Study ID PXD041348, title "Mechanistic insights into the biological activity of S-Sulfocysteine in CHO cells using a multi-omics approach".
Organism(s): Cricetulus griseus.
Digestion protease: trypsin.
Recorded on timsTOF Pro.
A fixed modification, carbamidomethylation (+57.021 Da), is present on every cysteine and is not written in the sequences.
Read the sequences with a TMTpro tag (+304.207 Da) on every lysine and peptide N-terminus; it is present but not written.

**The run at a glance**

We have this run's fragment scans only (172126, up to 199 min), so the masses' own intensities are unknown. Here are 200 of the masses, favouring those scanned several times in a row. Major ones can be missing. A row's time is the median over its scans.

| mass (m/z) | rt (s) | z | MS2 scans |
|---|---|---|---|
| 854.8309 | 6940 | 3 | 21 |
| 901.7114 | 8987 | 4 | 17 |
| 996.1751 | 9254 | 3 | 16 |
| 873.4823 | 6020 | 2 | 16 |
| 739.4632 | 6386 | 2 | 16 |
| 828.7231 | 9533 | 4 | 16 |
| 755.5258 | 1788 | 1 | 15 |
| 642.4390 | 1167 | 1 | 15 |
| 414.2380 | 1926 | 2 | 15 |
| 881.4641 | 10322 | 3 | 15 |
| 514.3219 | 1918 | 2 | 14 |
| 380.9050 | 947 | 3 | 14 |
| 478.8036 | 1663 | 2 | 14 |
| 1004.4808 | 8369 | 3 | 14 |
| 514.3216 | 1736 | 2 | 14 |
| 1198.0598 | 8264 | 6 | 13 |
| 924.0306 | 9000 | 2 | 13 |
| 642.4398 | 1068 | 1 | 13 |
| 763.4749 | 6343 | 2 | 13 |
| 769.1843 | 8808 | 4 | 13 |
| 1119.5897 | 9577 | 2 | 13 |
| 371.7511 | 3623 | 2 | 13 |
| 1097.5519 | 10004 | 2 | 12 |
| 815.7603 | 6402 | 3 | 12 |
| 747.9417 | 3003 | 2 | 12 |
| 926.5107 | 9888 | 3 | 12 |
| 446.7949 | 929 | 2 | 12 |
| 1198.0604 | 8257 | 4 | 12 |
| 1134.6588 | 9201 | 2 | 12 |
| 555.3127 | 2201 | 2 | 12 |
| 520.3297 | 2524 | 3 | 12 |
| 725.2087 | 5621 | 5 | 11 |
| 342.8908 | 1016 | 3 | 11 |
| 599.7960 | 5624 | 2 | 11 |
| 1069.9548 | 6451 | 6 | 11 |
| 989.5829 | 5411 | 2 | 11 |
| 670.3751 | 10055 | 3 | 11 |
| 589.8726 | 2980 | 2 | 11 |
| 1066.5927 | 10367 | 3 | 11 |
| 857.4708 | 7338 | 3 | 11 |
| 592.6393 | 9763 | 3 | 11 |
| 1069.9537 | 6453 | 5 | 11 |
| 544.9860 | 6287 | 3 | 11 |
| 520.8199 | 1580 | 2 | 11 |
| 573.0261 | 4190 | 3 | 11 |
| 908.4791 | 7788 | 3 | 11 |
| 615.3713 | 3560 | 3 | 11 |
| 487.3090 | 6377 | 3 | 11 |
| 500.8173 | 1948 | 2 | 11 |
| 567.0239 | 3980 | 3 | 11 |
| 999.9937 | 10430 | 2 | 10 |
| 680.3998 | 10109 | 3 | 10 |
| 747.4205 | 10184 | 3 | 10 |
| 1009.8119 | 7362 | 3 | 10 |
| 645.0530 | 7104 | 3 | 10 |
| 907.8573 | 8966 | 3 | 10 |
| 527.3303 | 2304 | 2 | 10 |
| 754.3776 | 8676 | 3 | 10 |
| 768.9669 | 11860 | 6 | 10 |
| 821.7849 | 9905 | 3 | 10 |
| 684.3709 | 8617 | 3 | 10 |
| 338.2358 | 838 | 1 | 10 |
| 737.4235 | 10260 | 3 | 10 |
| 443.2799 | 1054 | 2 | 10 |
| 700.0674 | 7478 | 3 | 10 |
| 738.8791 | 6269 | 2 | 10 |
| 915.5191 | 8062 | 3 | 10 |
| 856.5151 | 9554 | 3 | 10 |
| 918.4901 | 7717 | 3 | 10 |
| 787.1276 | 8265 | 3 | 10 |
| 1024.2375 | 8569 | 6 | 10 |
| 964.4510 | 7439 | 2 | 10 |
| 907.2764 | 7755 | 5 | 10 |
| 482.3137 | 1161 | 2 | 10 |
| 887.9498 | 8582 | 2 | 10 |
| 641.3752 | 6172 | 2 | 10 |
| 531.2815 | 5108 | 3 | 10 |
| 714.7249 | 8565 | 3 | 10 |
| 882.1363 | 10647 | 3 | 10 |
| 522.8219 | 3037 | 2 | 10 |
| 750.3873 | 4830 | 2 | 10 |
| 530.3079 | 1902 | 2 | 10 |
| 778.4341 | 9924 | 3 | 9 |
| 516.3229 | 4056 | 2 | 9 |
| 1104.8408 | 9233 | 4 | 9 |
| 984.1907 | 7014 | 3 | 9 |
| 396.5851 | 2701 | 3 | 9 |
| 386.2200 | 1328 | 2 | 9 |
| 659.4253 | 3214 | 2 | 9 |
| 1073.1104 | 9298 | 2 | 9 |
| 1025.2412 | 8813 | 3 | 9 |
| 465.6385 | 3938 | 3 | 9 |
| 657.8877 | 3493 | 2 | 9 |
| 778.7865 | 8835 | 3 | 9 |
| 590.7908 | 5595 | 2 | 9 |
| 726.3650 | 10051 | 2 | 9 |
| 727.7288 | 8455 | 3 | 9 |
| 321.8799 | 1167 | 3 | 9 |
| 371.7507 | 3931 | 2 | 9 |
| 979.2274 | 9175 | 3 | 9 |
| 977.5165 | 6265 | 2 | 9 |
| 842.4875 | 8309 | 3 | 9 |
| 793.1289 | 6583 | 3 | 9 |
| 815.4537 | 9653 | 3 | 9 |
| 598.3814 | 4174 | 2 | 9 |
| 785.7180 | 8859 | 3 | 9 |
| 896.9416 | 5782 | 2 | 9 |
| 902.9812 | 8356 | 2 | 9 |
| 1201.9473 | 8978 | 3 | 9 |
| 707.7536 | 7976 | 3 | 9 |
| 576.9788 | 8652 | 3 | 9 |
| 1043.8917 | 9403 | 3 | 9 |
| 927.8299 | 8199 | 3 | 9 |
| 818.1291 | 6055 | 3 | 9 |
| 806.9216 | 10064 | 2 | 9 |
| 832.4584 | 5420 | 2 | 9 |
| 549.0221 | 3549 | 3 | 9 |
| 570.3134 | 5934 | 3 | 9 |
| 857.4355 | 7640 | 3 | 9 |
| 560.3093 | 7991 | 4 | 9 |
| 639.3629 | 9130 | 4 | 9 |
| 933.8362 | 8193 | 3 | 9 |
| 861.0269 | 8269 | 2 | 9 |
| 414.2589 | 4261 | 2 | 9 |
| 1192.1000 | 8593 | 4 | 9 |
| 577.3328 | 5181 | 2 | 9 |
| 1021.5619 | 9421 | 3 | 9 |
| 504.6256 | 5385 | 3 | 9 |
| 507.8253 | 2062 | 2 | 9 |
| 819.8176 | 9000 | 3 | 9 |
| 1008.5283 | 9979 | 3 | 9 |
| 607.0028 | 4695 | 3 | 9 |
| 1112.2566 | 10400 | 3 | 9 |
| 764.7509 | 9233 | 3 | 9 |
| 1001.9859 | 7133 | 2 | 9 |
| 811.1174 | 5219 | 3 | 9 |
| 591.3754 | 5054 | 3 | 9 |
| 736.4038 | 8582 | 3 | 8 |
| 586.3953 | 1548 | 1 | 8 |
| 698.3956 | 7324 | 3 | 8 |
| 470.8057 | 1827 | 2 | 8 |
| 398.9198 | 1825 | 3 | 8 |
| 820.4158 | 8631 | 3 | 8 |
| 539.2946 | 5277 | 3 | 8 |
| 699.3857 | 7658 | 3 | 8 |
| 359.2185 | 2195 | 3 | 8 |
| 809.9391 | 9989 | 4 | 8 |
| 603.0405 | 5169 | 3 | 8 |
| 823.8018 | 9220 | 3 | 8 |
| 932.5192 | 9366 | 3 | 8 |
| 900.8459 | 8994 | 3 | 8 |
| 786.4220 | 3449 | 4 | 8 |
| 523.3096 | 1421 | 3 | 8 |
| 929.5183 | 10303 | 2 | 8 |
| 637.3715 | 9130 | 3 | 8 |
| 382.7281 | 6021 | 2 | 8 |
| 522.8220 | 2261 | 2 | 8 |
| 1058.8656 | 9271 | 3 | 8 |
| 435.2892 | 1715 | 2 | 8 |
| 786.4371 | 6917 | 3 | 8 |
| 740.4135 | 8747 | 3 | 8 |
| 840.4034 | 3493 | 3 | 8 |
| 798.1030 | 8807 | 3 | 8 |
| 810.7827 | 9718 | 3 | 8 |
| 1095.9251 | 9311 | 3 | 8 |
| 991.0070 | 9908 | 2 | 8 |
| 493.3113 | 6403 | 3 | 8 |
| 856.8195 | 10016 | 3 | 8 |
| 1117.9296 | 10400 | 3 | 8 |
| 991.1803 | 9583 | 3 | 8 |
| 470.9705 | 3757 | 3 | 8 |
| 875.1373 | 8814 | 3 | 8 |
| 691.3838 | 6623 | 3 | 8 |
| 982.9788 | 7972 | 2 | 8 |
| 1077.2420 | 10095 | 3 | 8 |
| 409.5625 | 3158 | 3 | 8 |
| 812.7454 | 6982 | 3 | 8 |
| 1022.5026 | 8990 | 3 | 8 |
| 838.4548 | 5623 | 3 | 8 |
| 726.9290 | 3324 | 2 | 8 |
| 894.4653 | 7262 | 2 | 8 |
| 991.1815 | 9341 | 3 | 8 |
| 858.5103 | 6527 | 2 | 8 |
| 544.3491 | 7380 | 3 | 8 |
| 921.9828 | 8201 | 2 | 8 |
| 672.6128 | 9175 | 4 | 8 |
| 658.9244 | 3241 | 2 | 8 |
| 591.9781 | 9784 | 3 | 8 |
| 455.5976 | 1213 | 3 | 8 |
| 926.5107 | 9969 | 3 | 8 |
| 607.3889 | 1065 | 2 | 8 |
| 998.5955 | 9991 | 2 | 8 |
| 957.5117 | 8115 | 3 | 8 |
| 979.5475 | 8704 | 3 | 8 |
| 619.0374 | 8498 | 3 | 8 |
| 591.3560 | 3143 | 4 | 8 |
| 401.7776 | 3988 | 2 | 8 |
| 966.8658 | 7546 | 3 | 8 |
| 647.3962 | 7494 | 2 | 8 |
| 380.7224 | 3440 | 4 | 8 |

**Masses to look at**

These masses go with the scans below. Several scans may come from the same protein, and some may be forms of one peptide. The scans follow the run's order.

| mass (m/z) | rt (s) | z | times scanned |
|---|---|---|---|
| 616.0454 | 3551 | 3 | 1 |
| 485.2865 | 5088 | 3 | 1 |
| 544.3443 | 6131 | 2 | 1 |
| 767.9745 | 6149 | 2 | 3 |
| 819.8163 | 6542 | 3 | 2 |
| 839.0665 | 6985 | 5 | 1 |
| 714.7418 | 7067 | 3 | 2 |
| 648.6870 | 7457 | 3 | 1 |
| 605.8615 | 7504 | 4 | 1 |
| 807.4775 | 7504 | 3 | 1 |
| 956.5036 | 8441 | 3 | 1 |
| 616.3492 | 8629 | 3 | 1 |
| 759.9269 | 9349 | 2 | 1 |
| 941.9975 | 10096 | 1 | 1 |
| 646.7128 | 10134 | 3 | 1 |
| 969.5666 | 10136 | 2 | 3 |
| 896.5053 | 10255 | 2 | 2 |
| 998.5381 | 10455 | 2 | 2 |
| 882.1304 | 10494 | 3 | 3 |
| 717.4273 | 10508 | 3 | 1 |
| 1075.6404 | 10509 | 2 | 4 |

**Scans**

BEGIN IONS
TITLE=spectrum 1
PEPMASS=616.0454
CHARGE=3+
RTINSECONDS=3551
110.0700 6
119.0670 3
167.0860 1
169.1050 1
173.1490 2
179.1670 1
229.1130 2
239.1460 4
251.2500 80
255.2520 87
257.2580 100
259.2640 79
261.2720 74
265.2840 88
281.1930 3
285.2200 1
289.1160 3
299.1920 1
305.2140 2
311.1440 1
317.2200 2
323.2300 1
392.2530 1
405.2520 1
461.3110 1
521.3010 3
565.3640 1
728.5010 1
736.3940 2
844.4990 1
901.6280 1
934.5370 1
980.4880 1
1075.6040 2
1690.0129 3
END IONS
Labelled peaks: no assignments
Possible peptides: none found

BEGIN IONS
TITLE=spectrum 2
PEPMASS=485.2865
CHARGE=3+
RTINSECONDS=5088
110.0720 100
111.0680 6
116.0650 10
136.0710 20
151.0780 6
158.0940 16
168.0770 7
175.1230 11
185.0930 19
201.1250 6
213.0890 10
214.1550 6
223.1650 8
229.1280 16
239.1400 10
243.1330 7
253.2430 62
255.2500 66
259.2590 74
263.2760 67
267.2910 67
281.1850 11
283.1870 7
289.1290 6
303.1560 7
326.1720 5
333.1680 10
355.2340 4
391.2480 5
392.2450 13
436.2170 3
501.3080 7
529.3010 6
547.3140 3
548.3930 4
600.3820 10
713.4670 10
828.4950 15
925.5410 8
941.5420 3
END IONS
Labelled peaks: 600.3820: y5 | 713.4670: y6 +L | 828.4950: y7 +D | 925.5410: y8 +P | 392.2450: b1 +S | 529.3010: b2 +H | 158.0940: y1-NH3 | 229.1280: y2-NH3 | 501.3080: a2 | 326.1720: int PDL | 355.2340: int LLQ | 110.0720: immonium H
Possible peptides:
#1 SHPDLLQLAR (very strong)
From: Adenylosuccinate synthetase (H671_5g14819, A0A061HZ00)

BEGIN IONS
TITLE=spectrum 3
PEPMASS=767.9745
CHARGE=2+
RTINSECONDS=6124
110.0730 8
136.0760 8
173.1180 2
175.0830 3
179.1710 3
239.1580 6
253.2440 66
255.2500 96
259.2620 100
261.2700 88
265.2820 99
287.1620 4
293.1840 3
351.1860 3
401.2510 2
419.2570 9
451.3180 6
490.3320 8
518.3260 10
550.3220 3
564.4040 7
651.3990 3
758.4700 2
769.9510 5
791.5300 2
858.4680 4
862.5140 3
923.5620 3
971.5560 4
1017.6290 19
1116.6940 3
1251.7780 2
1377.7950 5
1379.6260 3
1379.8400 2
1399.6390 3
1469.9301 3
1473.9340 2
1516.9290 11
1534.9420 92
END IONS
Labelled peaks: 451.3180: y1 +K | 564.4040: y2 +L | 791.5300: y4 +NL | 1017.6290: y6 +PE | 1116.6940: y7 +V | 419.2570: b1 +N | 518.3260: b2 +V | 858.4680: b5 +PEN | 971.5560: b6 +L | 490.3320: a2 | 1534.9420: p
Possible peptides:
#1 NVPENLLK (strong)
From: Aminoacyl tRNA synthase complex-interacting multifunctional protein 2 (AIMP2, Q9WVM7)

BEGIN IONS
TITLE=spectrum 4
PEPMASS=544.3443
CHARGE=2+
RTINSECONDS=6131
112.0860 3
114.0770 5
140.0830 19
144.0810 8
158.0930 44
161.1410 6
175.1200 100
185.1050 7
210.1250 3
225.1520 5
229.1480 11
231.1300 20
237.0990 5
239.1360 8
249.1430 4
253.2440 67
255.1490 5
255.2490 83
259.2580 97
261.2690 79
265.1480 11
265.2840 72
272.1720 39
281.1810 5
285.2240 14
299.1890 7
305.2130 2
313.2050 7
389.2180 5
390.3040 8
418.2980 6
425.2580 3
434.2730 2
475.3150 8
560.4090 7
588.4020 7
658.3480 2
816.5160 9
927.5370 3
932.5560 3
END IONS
Labelled peaks: 175.1200: y1 +R | 272.1720: y2 +P | 418.2980: b1 +I | 475.3150: b2 +G | 588.4020: b3 +L | 816.5160: b5 +LD | 158.0930: y1-NH3 | 255.1490: y2-NH3 | 390.3040: a1 | 560.4090: a3 | 112.0860: immonium R-NH3 | 305.2130: whole tag
Possible peptides:
#1 IGLLDPR (weak)
From: Splicing factor 3A subunit 1 (Sf3a1, G3I142), if the peptide is right

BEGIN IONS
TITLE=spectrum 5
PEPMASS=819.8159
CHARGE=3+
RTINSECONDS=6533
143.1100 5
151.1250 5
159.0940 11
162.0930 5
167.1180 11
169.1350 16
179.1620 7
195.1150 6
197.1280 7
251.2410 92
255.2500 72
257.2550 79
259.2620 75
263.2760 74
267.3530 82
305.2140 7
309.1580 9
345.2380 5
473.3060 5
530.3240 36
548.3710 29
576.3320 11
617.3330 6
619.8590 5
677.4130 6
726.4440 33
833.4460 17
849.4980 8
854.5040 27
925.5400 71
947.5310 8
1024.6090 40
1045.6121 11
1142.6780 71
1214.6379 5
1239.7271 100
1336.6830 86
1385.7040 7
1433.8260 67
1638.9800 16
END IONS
Labelled peaks: 548.3710: y2 +PK | 677.4130: y3 +E | 849.4980: y5 +AT | 1045.6121: y7 +PV | 1142.6780: y8 +P | 1239.7271: y9 +P | 1433.8260: y11 +PP | 473.3060: b2 +PA | 530.3240: b3 +G | 726.4440: b5 +PV | 854.5040: b6 +Q | 925.5400: b7 +A | 1024.6090: b8 +V | 169.1350: int PV-CO | 197.1280: int PV | 305.2140: whole tag
Possible peptides:
#1 PAGPVQAVPPPPPVATEPK (very strong)
From: Splicing factor 3A subunit 1 (Sf3a1, G3I142)

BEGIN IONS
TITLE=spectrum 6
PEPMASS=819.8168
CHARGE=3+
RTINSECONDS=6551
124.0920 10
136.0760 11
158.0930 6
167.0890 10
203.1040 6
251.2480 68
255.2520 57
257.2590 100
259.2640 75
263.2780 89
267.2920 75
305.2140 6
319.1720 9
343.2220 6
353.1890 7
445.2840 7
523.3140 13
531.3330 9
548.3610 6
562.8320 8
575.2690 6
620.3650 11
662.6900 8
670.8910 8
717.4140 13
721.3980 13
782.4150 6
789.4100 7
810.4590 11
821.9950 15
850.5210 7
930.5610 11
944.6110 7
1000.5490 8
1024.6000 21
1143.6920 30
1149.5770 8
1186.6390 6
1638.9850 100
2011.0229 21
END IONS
Labelled peaks: 523.3140: y7^2 | 620.3650: y9^2 +PP | 717.4140: y11^2 +PP | 1024.6000: b8 | 930.5610: y6-H2O | 562.8320: y8-H2O^2 | 305.2140: whole tag
Possible peptides:
#1 PAGPVQAVPPPPPVATEPK (weak)
From: Splicing factor 3A subunit 1 (Sf3a1, G3I142), if the peptide is right

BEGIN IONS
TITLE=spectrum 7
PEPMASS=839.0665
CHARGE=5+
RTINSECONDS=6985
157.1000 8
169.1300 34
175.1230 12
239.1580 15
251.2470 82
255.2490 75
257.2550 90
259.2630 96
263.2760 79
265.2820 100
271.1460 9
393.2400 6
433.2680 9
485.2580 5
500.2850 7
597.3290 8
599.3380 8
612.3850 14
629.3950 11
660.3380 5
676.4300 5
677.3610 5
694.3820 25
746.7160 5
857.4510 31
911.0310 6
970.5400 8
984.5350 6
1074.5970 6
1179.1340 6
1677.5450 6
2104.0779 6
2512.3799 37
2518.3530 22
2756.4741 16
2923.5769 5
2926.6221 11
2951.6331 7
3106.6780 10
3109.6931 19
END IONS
Labelled peaks: 500.2850: y4 | 597.3290: y5 +P | 694.3820: y6 +P | 857.4510: y7 +Y | 970.5400: y8 +I | 433.2680: b1 +Q | 629.3950: b3 +PV | 2756.4741: b17 | 1074.5970: b22^3 | 677.3610: y6-NH3
Possible peptides:
#1 QPVEEEASSKEESTPSKPVVGIIYPPPEVR (strong)
From: Splicing factor 3A subunit 1 (Sf3a1, G3I142)

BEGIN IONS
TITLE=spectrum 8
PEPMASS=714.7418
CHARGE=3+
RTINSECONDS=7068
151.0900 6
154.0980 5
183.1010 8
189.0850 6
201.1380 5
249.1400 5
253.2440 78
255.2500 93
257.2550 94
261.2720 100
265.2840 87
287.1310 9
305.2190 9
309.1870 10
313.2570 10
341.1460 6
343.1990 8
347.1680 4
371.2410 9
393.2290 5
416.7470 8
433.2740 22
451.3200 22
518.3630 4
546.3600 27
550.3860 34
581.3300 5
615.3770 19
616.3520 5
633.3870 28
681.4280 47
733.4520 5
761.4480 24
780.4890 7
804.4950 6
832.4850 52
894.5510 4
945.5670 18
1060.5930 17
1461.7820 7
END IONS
Labelled peaks: 451.3200: y1 +K | 550.3860: y2 +V | 681.4280: y3 +M | 780.4890: y4 +V | 894.5510: y5 +N | 433.2740: b1 +Q | 546.3600: b2 +L | 633.3870: b3 +S | 761.4480: b4 +Q | 832.4850: b5 +A | 945.5670: b6 +L | 1060.5930: b7 +D | 1461.7820: b11 | 615.3770: b3-H2O | 518.3630: a2 | 733.4520: a4
Possible peptides:
#1 QLSQALDTSNVMVK (very strong)
From: Adenylosuccinate synthetase (H671_5g14819, A0A061HZ00)

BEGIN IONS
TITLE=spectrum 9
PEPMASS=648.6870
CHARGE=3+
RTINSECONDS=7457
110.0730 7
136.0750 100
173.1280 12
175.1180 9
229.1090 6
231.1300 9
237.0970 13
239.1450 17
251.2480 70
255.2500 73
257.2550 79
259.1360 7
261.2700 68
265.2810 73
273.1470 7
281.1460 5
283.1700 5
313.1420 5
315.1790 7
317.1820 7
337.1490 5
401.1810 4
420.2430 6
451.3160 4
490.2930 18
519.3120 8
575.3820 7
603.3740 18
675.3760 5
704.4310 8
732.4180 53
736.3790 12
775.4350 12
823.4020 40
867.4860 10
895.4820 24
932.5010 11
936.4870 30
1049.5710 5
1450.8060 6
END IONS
Labelled peaks: 175.1180: y1 +R | 736.3790: y6 | 823.4020: y7 +S | 936.4870: y8 +L | 1049.5710: y9 +I | 490.2930: b2 +QG | 603.3740: b3 +I | 732.4180: b4 +E | 895.4820: b5 +Y | 575.3820: a3 | 867.4860: a5 | 136.0750: immonium Y
Possible peptides:
#1 QGIEYILSNQGYVR (very strong)
From: Adenylosuccinate synthetase (H671_5g14819, A0A061HZ00)

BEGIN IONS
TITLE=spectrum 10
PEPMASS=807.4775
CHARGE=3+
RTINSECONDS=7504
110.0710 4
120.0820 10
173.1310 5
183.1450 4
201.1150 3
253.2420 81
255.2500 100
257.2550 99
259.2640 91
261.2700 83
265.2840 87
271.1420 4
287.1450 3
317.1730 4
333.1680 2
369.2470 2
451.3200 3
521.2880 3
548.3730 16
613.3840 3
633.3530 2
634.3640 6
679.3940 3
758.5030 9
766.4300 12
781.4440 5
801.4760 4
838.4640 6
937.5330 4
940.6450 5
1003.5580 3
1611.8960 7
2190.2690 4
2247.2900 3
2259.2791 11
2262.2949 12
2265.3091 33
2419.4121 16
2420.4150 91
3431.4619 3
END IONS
Labelled peaks: 451.3200: y1 +K | 940.6450: y3 +GK | 521.2880: b2 +TD | 781.4440: b4 +IF | 838.4640: b5 +G | 937.5330: b6 +V | 801.4760: p-H2O^3 | 2420.4150: p | 120.0820: immonium F
Possible peptides:
#1 TDIFGVEETAIGKK (strong)
From: Splicing factor 3A subunit 1 (Sf3a1, G3I142)

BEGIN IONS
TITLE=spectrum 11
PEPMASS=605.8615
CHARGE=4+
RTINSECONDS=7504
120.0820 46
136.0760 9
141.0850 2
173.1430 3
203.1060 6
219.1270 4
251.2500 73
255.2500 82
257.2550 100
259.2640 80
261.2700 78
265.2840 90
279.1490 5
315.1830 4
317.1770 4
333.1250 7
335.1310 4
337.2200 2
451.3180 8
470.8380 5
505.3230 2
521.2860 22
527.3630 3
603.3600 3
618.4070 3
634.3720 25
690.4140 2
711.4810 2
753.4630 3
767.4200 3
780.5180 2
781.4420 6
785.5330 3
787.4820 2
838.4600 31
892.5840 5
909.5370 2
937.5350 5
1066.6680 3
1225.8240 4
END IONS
The same neutral mass as scan 10, in a different charge state and at about the same time. Shared peaks include scan 10's b2, b4, b5, b6 and y1.
Labelled peaks: 451.3180: y1 +K | 527.3630: y4^2 +IGK | 1225.8240: y6 +TA | 521.2860: b2 +TD | 634.3720: b3 +I | 781.4420: b4 +F | 838.4600: b5 +G | 937.5350: b6 +V | 909.5370: a6 | 120.0820: immonium F
Possible peptides:
#1 TDIFGVEETAIGKK (very strong)
From: Splicing factor 3A subunit 1 (Sf3a1, G3I142)

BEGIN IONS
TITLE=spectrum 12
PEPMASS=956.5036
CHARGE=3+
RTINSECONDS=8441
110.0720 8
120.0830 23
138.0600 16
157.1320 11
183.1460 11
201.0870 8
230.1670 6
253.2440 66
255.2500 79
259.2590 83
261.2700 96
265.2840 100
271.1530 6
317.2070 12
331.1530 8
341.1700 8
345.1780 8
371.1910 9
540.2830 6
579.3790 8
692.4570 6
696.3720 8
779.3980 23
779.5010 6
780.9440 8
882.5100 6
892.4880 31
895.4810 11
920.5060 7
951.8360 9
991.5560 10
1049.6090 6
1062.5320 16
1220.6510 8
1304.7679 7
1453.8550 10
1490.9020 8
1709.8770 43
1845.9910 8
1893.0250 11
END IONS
Labelled peaks: 540.2830: y4 | 696.3720: y6 +GV | 895.4810: y8 +AQ | 1220.6510: y11 +PDI | 779.3980: b4 | 892.4880: b5 +L | 991.5560: b6 +V | 110.0720: immonium H
Possible peptides:
#1 TCNVLVALEQQSPDIAQGVHLDR (strong)
From: S-adenosylmethionine synthase (Mat2a, A0A9J7GG14)

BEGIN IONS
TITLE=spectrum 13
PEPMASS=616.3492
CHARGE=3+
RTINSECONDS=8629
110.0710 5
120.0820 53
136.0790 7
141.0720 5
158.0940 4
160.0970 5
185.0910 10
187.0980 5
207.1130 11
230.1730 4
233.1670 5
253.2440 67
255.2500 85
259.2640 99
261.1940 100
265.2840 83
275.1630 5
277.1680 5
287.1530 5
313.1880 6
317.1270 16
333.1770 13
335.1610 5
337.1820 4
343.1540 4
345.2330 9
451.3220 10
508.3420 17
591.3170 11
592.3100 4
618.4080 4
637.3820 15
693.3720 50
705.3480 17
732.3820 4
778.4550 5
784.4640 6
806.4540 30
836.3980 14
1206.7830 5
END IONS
Labelled peaks: 451.3220: y1 +K | 508.3420: y2 +G | 637.3820: y3 +E | 784.4640: y4 +F | 693.3720: b4 | 806.4540: b5 +L | 120.0820: immonium F
Possible peptides:
#1 SVSDLLGSFEGK (very strong)
From: Coiled-coil domain-containing protein 80 (Ccdc80, A0A9J7JPC0)

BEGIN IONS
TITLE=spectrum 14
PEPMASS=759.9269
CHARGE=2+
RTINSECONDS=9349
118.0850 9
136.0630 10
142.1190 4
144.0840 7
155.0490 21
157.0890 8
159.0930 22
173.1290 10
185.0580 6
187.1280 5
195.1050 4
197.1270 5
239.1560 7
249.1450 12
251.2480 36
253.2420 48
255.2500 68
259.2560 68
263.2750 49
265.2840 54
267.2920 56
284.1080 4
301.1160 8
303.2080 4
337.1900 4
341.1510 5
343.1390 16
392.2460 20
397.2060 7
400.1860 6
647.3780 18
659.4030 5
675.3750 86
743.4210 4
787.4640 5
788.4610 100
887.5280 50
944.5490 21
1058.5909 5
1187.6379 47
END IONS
Labelled peaks: 118.0850: y1 +V | 392.2460: b1 +S | 675.3750: b3 +PW | 788.4610: b4 +L | 887.5280: b5 +V | 944.5490: b6 +G | 1058.5909: b7 +N | 1187.6379: b8 +E | 647.3780: a3 | 301.1160: int GNE | 159.0930: immonium W
Possible peptides:
#1 SPWLVGNELTV (very strong)
From: Aminoacyl tRNA synthase complex-interacting multifunctional protein 2 (AIMP2, Q9WVM7)

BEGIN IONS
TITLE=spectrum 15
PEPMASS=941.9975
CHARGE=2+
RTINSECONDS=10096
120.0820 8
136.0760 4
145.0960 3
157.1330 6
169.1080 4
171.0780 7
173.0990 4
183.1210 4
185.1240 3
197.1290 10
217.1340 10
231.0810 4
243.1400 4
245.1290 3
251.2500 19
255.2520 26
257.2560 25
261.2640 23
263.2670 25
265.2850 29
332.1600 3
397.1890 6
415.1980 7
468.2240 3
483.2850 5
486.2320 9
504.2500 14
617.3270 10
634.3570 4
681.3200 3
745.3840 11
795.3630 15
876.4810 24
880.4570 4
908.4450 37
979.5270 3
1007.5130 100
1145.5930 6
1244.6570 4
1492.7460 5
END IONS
Labelled peaks: 876.4810: y8 | 681.3200: b3 +SCE | 795.3630: b4 +N | 908.4450: b5 +L | 1007.5130: b6 +V | 1492.7460: b11-H2O | 332.1600: int PFS | 617.3270: int PFSTAL | 120.0820: immonium F
Possible peptides:
#1 SCENLVPFSTALQL (moderate)
From: Aminoacyl tRNA synthase complex-interacting multifunctional protein 2 (AIMP2, Q9WVM7), if the peptide is right

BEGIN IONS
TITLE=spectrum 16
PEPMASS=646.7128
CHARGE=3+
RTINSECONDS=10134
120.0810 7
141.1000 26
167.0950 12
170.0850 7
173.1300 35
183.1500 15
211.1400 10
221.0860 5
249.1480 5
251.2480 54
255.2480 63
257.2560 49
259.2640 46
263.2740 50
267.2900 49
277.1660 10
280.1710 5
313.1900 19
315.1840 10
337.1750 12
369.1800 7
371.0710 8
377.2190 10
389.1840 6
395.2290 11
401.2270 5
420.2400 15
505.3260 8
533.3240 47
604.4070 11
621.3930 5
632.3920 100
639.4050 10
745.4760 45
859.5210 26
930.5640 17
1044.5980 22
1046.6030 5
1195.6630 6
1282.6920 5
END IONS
Labelled peaks: 639.4050: y6 | 420.2400: b1 +D | 533.3240: b2 +I | 632.3920: b3 +V | 745.4760: b4 +I | 859.5210: b5 +N | 930.5640: b6 +A | 1044.5980: b7 +N | 621.3930: y6-H2O | 1195.6630: b9-NH3 | 1282.6920: b10-NH3 | 505.3260: a2 | 395.2290: int SPPI
Possible peptides:
#1 DIVINANPASPPISLL (very strong)
From: Aminoacyl tRNA synthase complex-interacting multifunctional protein 2 (AIMP2, Q9WVM7)

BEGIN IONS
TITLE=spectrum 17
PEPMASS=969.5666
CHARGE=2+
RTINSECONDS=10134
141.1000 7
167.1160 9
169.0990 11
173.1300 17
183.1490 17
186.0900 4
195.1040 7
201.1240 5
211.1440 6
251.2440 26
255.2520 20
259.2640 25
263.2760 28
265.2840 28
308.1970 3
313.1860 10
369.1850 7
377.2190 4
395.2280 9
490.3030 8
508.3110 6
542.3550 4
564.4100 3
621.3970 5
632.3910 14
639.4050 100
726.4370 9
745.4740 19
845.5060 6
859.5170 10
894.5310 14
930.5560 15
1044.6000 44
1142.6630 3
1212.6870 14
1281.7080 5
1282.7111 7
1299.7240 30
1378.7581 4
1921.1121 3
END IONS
Same neutral mass as scan 16, at another charge and at about the same time. Recurring here: that scan's b3, b4, b5, b6, b7 and y6.
Labelled peaks: 542.3550: y5 | 639.4050: y6 +P | 726.4370: y7 +S | 894.5310: y9 +PA | 632.3910: b3 +DIV | 745.4740: b4 +I | 859.5170: b5 +N | 930.5560: b6 +A | 1044.6000: b7 +N | 1212.6870: b9 +PA | 1299.7240: b10 +S | 621.3970: y6-H2O | 1281.7080: b10-H2O | 1378.7581: b11-H2O | 183.1490: int PI-CO | 201.1240: int IS | 211.1440: int PI | 308.1970: int PPI | 395.2280: int SPPI | 508.3110: int PPISL | 1282.7111: b10-H2O 13C
Possible peptides:
#1 DIVINANPASPPISLL (very strong)
From: Aminoacyl tRNA synthase complex-interacting multifunctional protein 2 (AIMP2, Q9WVM7)

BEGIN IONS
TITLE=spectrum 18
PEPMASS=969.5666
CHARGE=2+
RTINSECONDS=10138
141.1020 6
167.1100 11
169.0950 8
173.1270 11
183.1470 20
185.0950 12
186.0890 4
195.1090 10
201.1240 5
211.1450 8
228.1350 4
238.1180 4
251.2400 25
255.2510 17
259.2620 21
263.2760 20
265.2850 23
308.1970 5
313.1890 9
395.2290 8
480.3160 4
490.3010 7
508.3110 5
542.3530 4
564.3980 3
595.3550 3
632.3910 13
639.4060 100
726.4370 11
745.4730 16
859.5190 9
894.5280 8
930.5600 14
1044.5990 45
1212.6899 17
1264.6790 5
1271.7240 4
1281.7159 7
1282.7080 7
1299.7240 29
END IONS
Same precursor as scan 17 and at about the same time. Shared peaks include that scan's b6, b7, b9, b10, y5, y6, y7 and y9.
Labelled peaks: 542.3530: y5 | 639.4060: y6 +P | 726.4370: y7 +S | 894.5280: y9 +PA | 632.3910: b3 +DIV | 745.4730: b4 +I | 859.5190: b5 +N | 930.5600: b6 +A | 1044.5990: b7 +N | 1212.6899: b9 +PA | 1299.7240: b10 +S | 1281.7159: b10-H2O | 1271.7240: a10 | 141.1020: int PA-CO | 169.0950: int PA | 173.1270: int IS-CO | 183.1470: int PI-CO | 186.0890: int NA | 201.1240: int IS | 211.1450: int PI | 228.1350: int IN | 308.1970: int PPI | 395.2290: int SPPI | 508.3110: int PPISL
Possible peptides:
#1 DIVINANPASPPISLL (very strong)
From: Aminoacyl tRNA synthase complex-interacting multifunctional protein 2 (AIMP2, Q9WVM7)

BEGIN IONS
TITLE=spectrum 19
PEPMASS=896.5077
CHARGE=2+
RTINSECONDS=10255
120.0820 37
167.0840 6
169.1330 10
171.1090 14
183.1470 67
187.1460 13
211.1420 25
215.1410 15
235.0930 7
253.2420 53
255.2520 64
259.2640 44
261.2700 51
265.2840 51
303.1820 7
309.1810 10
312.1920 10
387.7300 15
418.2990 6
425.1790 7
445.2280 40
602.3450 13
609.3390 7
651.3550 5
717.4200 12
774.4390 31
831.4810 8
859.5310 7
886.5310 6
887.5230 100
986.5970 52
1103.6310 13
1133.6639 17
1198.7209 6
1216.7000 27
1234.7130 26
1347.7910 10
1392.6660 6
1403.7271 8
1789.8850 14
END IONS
Labelled peaks: 235.0930: y2 +TD | 445.2280: y4 +PL | 418.2990: b1 +L | 717.4200: b4 +NGQ | 774.4390: b5 +G | 887.5230: b6 +L | 986.5970: b7 +V | 1133.6639: b8 +F | 1234.7130: b9 +T | 1347.7910: b10 +L | 1216.7000: b9-H2O | 859.5310: a6 | 312.1920: int TLP | 120.0820: immonium F
Possible peptides:
#1 LNGQGLVFTLPLTD (very strong)
From: Splicing factor 3A subunit 1 (Sf3a1, G3I142)

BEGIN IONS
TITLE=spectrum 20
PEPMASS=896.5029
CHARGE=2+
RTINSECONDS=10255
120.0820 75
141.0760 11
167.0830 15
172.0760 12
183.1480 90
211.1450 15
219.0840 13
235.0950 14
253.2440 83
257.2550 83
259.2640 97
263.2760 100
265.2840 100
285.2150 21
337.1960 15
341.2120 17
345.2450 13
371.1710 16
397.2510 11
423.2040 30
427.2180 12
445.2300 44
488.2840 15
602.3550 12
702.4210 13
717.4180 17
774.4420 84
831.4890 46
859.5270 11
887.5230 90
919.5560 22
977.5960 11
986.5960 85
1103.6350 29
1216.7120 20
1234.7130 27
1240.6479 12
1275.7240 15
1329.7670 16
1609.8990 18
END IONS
The same precursor as scan 19 and at about the same time. Recurring here: that scan's b4, b5, b6, b7, b9, y2 and y4.
Labelled peaks: 235.0950: y2 +TD | 445.2300: y4 +PL | 717.4180: b4 | 774.4420: b5 +G | 887.5230: b6 +L | 986.5960: b7 +V | 1234.7130: b9 +FT | 427.2180: y4-H2O | 1216.7120: b9-H2O | 859.5270: a6 | 120.0820: immonium F
Possible peptides:
#1 LNGQGLVFTLPLTD (strong)
From: Splicing factor 3A subunit 1 (Sf3a1, G3I142)

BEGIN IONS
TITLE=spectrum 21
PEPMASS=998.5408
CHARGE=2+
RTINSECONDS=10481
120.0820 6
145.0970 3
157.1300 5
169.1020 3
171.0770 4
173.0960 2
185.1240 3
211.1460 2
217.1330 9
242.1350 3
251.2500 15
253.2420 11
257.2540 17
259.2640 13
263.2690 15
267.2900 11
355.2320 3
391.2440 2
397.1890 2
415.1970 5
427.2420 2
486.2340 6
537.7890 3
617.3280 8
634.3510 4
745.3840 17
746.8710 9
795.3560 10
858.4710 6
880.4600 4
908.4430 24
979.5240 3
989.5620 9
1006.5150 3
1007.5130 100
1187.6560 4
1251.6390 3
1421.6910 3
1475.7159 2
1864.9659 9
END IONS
Labelled peaks: 989.5620: y9 | 795.3560: b4 | 908.4430: b5 +L | 1007.5130: b6 +V | 1251.6390: b8 +PF | 1864.9659: b14 | 355.2320: y3-H2O | 1421.6910: b10-H2O | 617.3280: int PFSTAL | 120.0820: immonium F
Possible peptides:
#1 SCENLVPFSTALQLL (strong)
From: Aminoacyl tRNA synthase complex-interacting multifunctional protein 2 (AIMP2, Q9WVM7)

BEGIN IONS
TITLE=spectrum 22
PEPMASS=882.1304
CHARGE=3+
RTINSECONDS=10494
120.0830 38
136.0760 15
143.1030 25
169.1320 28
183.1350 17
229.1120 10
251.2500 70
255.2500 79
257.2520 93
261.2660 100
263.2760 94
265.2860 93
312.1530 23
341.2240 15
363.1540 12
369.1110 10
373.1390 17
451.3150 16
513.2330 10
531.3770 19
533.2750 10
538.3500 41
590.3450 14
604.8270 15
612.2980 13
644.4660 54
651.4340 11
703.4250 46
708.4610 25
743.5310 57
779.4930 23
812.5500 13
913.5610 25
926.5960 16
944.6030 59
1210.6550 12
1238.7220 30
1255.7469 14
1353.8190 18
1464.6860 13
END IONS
Labelled peaks: no assignments
Possible peptides: no reliable match

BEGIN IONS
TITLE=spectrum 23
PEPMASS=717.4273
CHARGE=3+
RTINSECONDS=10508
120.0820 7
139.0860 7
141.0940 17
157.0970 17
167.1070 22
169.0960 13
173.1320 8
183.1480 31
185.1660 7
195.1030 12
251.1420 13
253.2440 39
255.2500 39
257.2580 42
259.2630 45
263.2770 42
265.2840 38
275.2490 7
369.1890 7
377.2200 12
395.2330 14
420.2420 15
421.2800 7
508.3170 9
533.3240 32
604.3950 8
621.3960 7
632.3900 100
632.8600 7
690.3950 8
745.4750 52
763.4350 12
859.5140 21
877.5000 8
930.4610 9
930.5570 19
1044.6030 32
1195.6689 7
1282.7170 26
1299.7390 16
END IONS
Compared with scan 17, this peptide measures about 212.14 Da heavier. The peaks in common include scan 17's b3, b4, b5, b6, b7 and b10.
Labelled peaks: 420.2420: b1 +D | 533.3240: b2 +I | 632.3900: b3 +V | 745.4750: b4 +I | 859.5140: b5 +N | 930.5570: b6 +A | 1044.6030: b7 +N | 1299.7390: b10 +PAS | 1195.6689: b9-NH3 | 1282.7170: b10-NH3 | 604.3950: a3 | 621.3960: int PPISLL
Possible peptides:
#1 DIVINANPASPPISLLVL (strong)
From: Aminoacyl tRNA synthase complex-interacting multifunctional protein 2 (AIMP2, Q9WVM7)

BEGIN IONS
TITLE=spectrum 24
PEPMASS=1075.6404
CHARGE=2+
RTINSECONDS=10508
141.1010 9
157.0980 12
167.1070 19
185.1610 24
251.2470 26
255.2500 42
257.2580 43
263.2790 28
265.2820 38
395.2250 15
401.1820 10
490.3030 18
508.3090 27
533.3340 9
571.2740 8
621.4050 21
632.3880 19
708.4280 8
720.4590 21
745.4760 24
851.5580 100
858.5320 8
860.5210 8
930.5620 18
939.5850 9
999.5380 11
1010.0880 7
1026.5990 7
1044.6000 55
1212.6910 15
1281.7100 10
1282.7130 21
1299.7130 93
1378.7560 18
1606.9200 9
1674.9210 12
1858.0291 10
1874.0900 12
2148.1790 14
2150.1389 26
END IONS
Same neutral mass as scan 23, at another charge and at about the same time. The peaks in common include scan 23's b2, b3, b4, b6, b7 and b10.
Labelled peaks: 851.5580: y8 | 533.3340: b2 +DI | 632.3880: b3 +V | 745.4760: b4 +I | 930.5620: b6 +NA | 1044.6000: b7 +N | 1212.6910: b9 +PA | 1299.7130: b10 +S | 1606.9200: b13 +PPI | 1026.5990: b7-H2O | 1281.7100: b10-H2O | 1282.7130: b10-NH3 | 1378.7560: b11-H2O | 508.3090: int PPISL
Possible peptides:
#1 DIVINANPASPPISLLVL (strong)
From: Aminoacyl tRNA synthase complex-interacting multifunctional protein 2 (AIMP2, Q9WVM7)

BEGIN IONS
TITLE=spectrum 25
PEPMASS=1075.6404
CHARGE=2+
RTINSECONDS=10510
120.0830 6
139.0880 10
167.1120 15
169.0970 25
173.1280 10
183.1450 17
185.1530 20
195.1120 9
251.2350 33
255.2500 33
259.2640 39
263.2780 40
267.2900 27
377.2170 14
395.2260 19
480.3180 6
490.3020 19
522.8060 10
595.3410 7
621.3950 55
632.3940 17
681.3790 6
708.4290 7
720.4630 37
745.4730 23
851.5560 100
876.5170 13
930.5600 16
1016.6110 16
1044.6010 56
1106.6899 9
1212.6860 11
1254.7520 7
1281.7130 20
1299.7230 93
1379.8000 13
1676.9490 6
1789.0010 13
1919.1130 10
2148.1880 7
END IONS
Same precursor as scan 24 and at about the same time. Shared peaks include that scan's b3, b4, b6, b7, b9, b10 and y8.
Labelled peaks: 851.5560: y8 | 1106.6899: y11 +PAS | 632.3940: b3 +DIV | 745.4730: b4 +I | 930.5600: b6 +NA | 1044.6010: b7 +N | 1212.6860: b9 +PA | 1299.7230: b10 +S | 1281.7130: b10-H2O | 1676.9490: b14-NH3 | 1789.0010: b15-H2O | 1016.6110: a7 | 169.0970: int PA | 195.1120: int PP | 395.2260: int SPPI | 621.3950: int PPISLL
Possible peptides:
#1 DIVINANPASPPISLLVL (strong)
From: Aminoacyl tRNA synthase complex-interacting multifunctional protein 2 (AIMP2, Q9WVM7)

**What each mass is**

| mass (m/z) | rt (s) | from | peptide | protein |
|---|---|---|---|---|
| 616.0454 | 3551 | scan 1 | no label | - |
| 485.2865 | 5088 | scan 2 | SHPDLLQLAR | Adenylosuccinate synthetase (A0A061HZ00) |
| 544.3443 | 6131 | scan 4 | IGLLDPR (uncertain) | Sf3a1, if the peptide is right |
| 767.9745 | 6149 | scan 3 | NVPENLLK | AIMP2 |
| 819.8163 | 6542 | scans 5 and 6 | PAGPVQAVPPPPPVATEPK | Sf3a1 |
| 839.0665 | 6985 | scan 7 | QPVEEEASSKEESTPSKPVVGIIYPPPEVR | Sf3a1 |
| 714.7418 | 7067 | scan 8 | QLSQALDTSNVMVK | Adenylosuccinate synthetase (A0A061HZ00) |
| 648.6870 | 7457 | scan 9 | QGIEYILSNQGYVR | Adenylosuccinate synthetase (A0A061HZ00) |
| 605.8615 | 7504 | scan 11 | TDIFGVEETAIGKK | Sf3a1 |
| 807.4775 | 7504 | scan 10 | TDIFGVEETAIGKK | Sf3a1 |
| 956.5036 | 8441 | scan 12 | TCNVLVALEQQSPDIAQGVHLDR | Mat2a |
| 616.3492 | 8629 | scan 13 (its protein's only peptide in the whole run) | SVSDLLGSFEGK | Ccdc80 (rests on one peptide) |
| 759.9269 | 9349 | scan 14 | SPWLVGNELTV | AIMP2 |
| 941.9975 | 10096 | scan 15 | SCENLVPFSTALQL (uncertain) | AIMP2, if the peptide is right |
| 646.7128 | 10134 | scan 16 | DIVINANPASPPISLL | AIMP2 |
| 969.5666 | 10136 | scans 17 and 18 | DIVINANPASPPISLL | AIMP2 |
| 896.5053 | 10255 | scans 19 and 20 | LNGQGLVFTLPLTD | Sf3a1 |
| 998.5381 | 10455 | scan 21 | SCENLVPFSTALQLL | AIMP2 |
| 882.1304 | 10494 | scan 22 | no label | - |
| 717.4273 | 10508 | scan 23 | DIVINANPASPPISLLVL | AIMP2 |
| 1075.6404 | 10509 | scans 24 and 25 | DIVINANPASPPISLLVL | AIMP2 |

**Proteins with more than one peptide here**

- Scans 2, 8 and 9: 3 peptides of Adenylosuccinate synthetase (H671_5g14819, A0A061HZ00). These scans cover residues 113-140 and 559-568 of its 1540 residues.
- Scans 3, 14, 16, 17, 18, 21, 23, 24 and 25: 5 peptides of Aminoacyl tRNA synthase complex-interacting multifunctional protein 2 (AIMP2, Q9WVM7). These scans cover residues 121-138, 160-167, 266-276 and 305-319 of its 320 residues. Scan 15 may belong here too.
- Scans 5, 7, 10, 11, 19 and 20: 4 peptides of Splicing factor 3A subunit 1 (Sf3a1, G3I142). These scans cover residues 2-50, 474-487 and 722-735 of its 793 residues. Scans 4 and 6 may belong here too.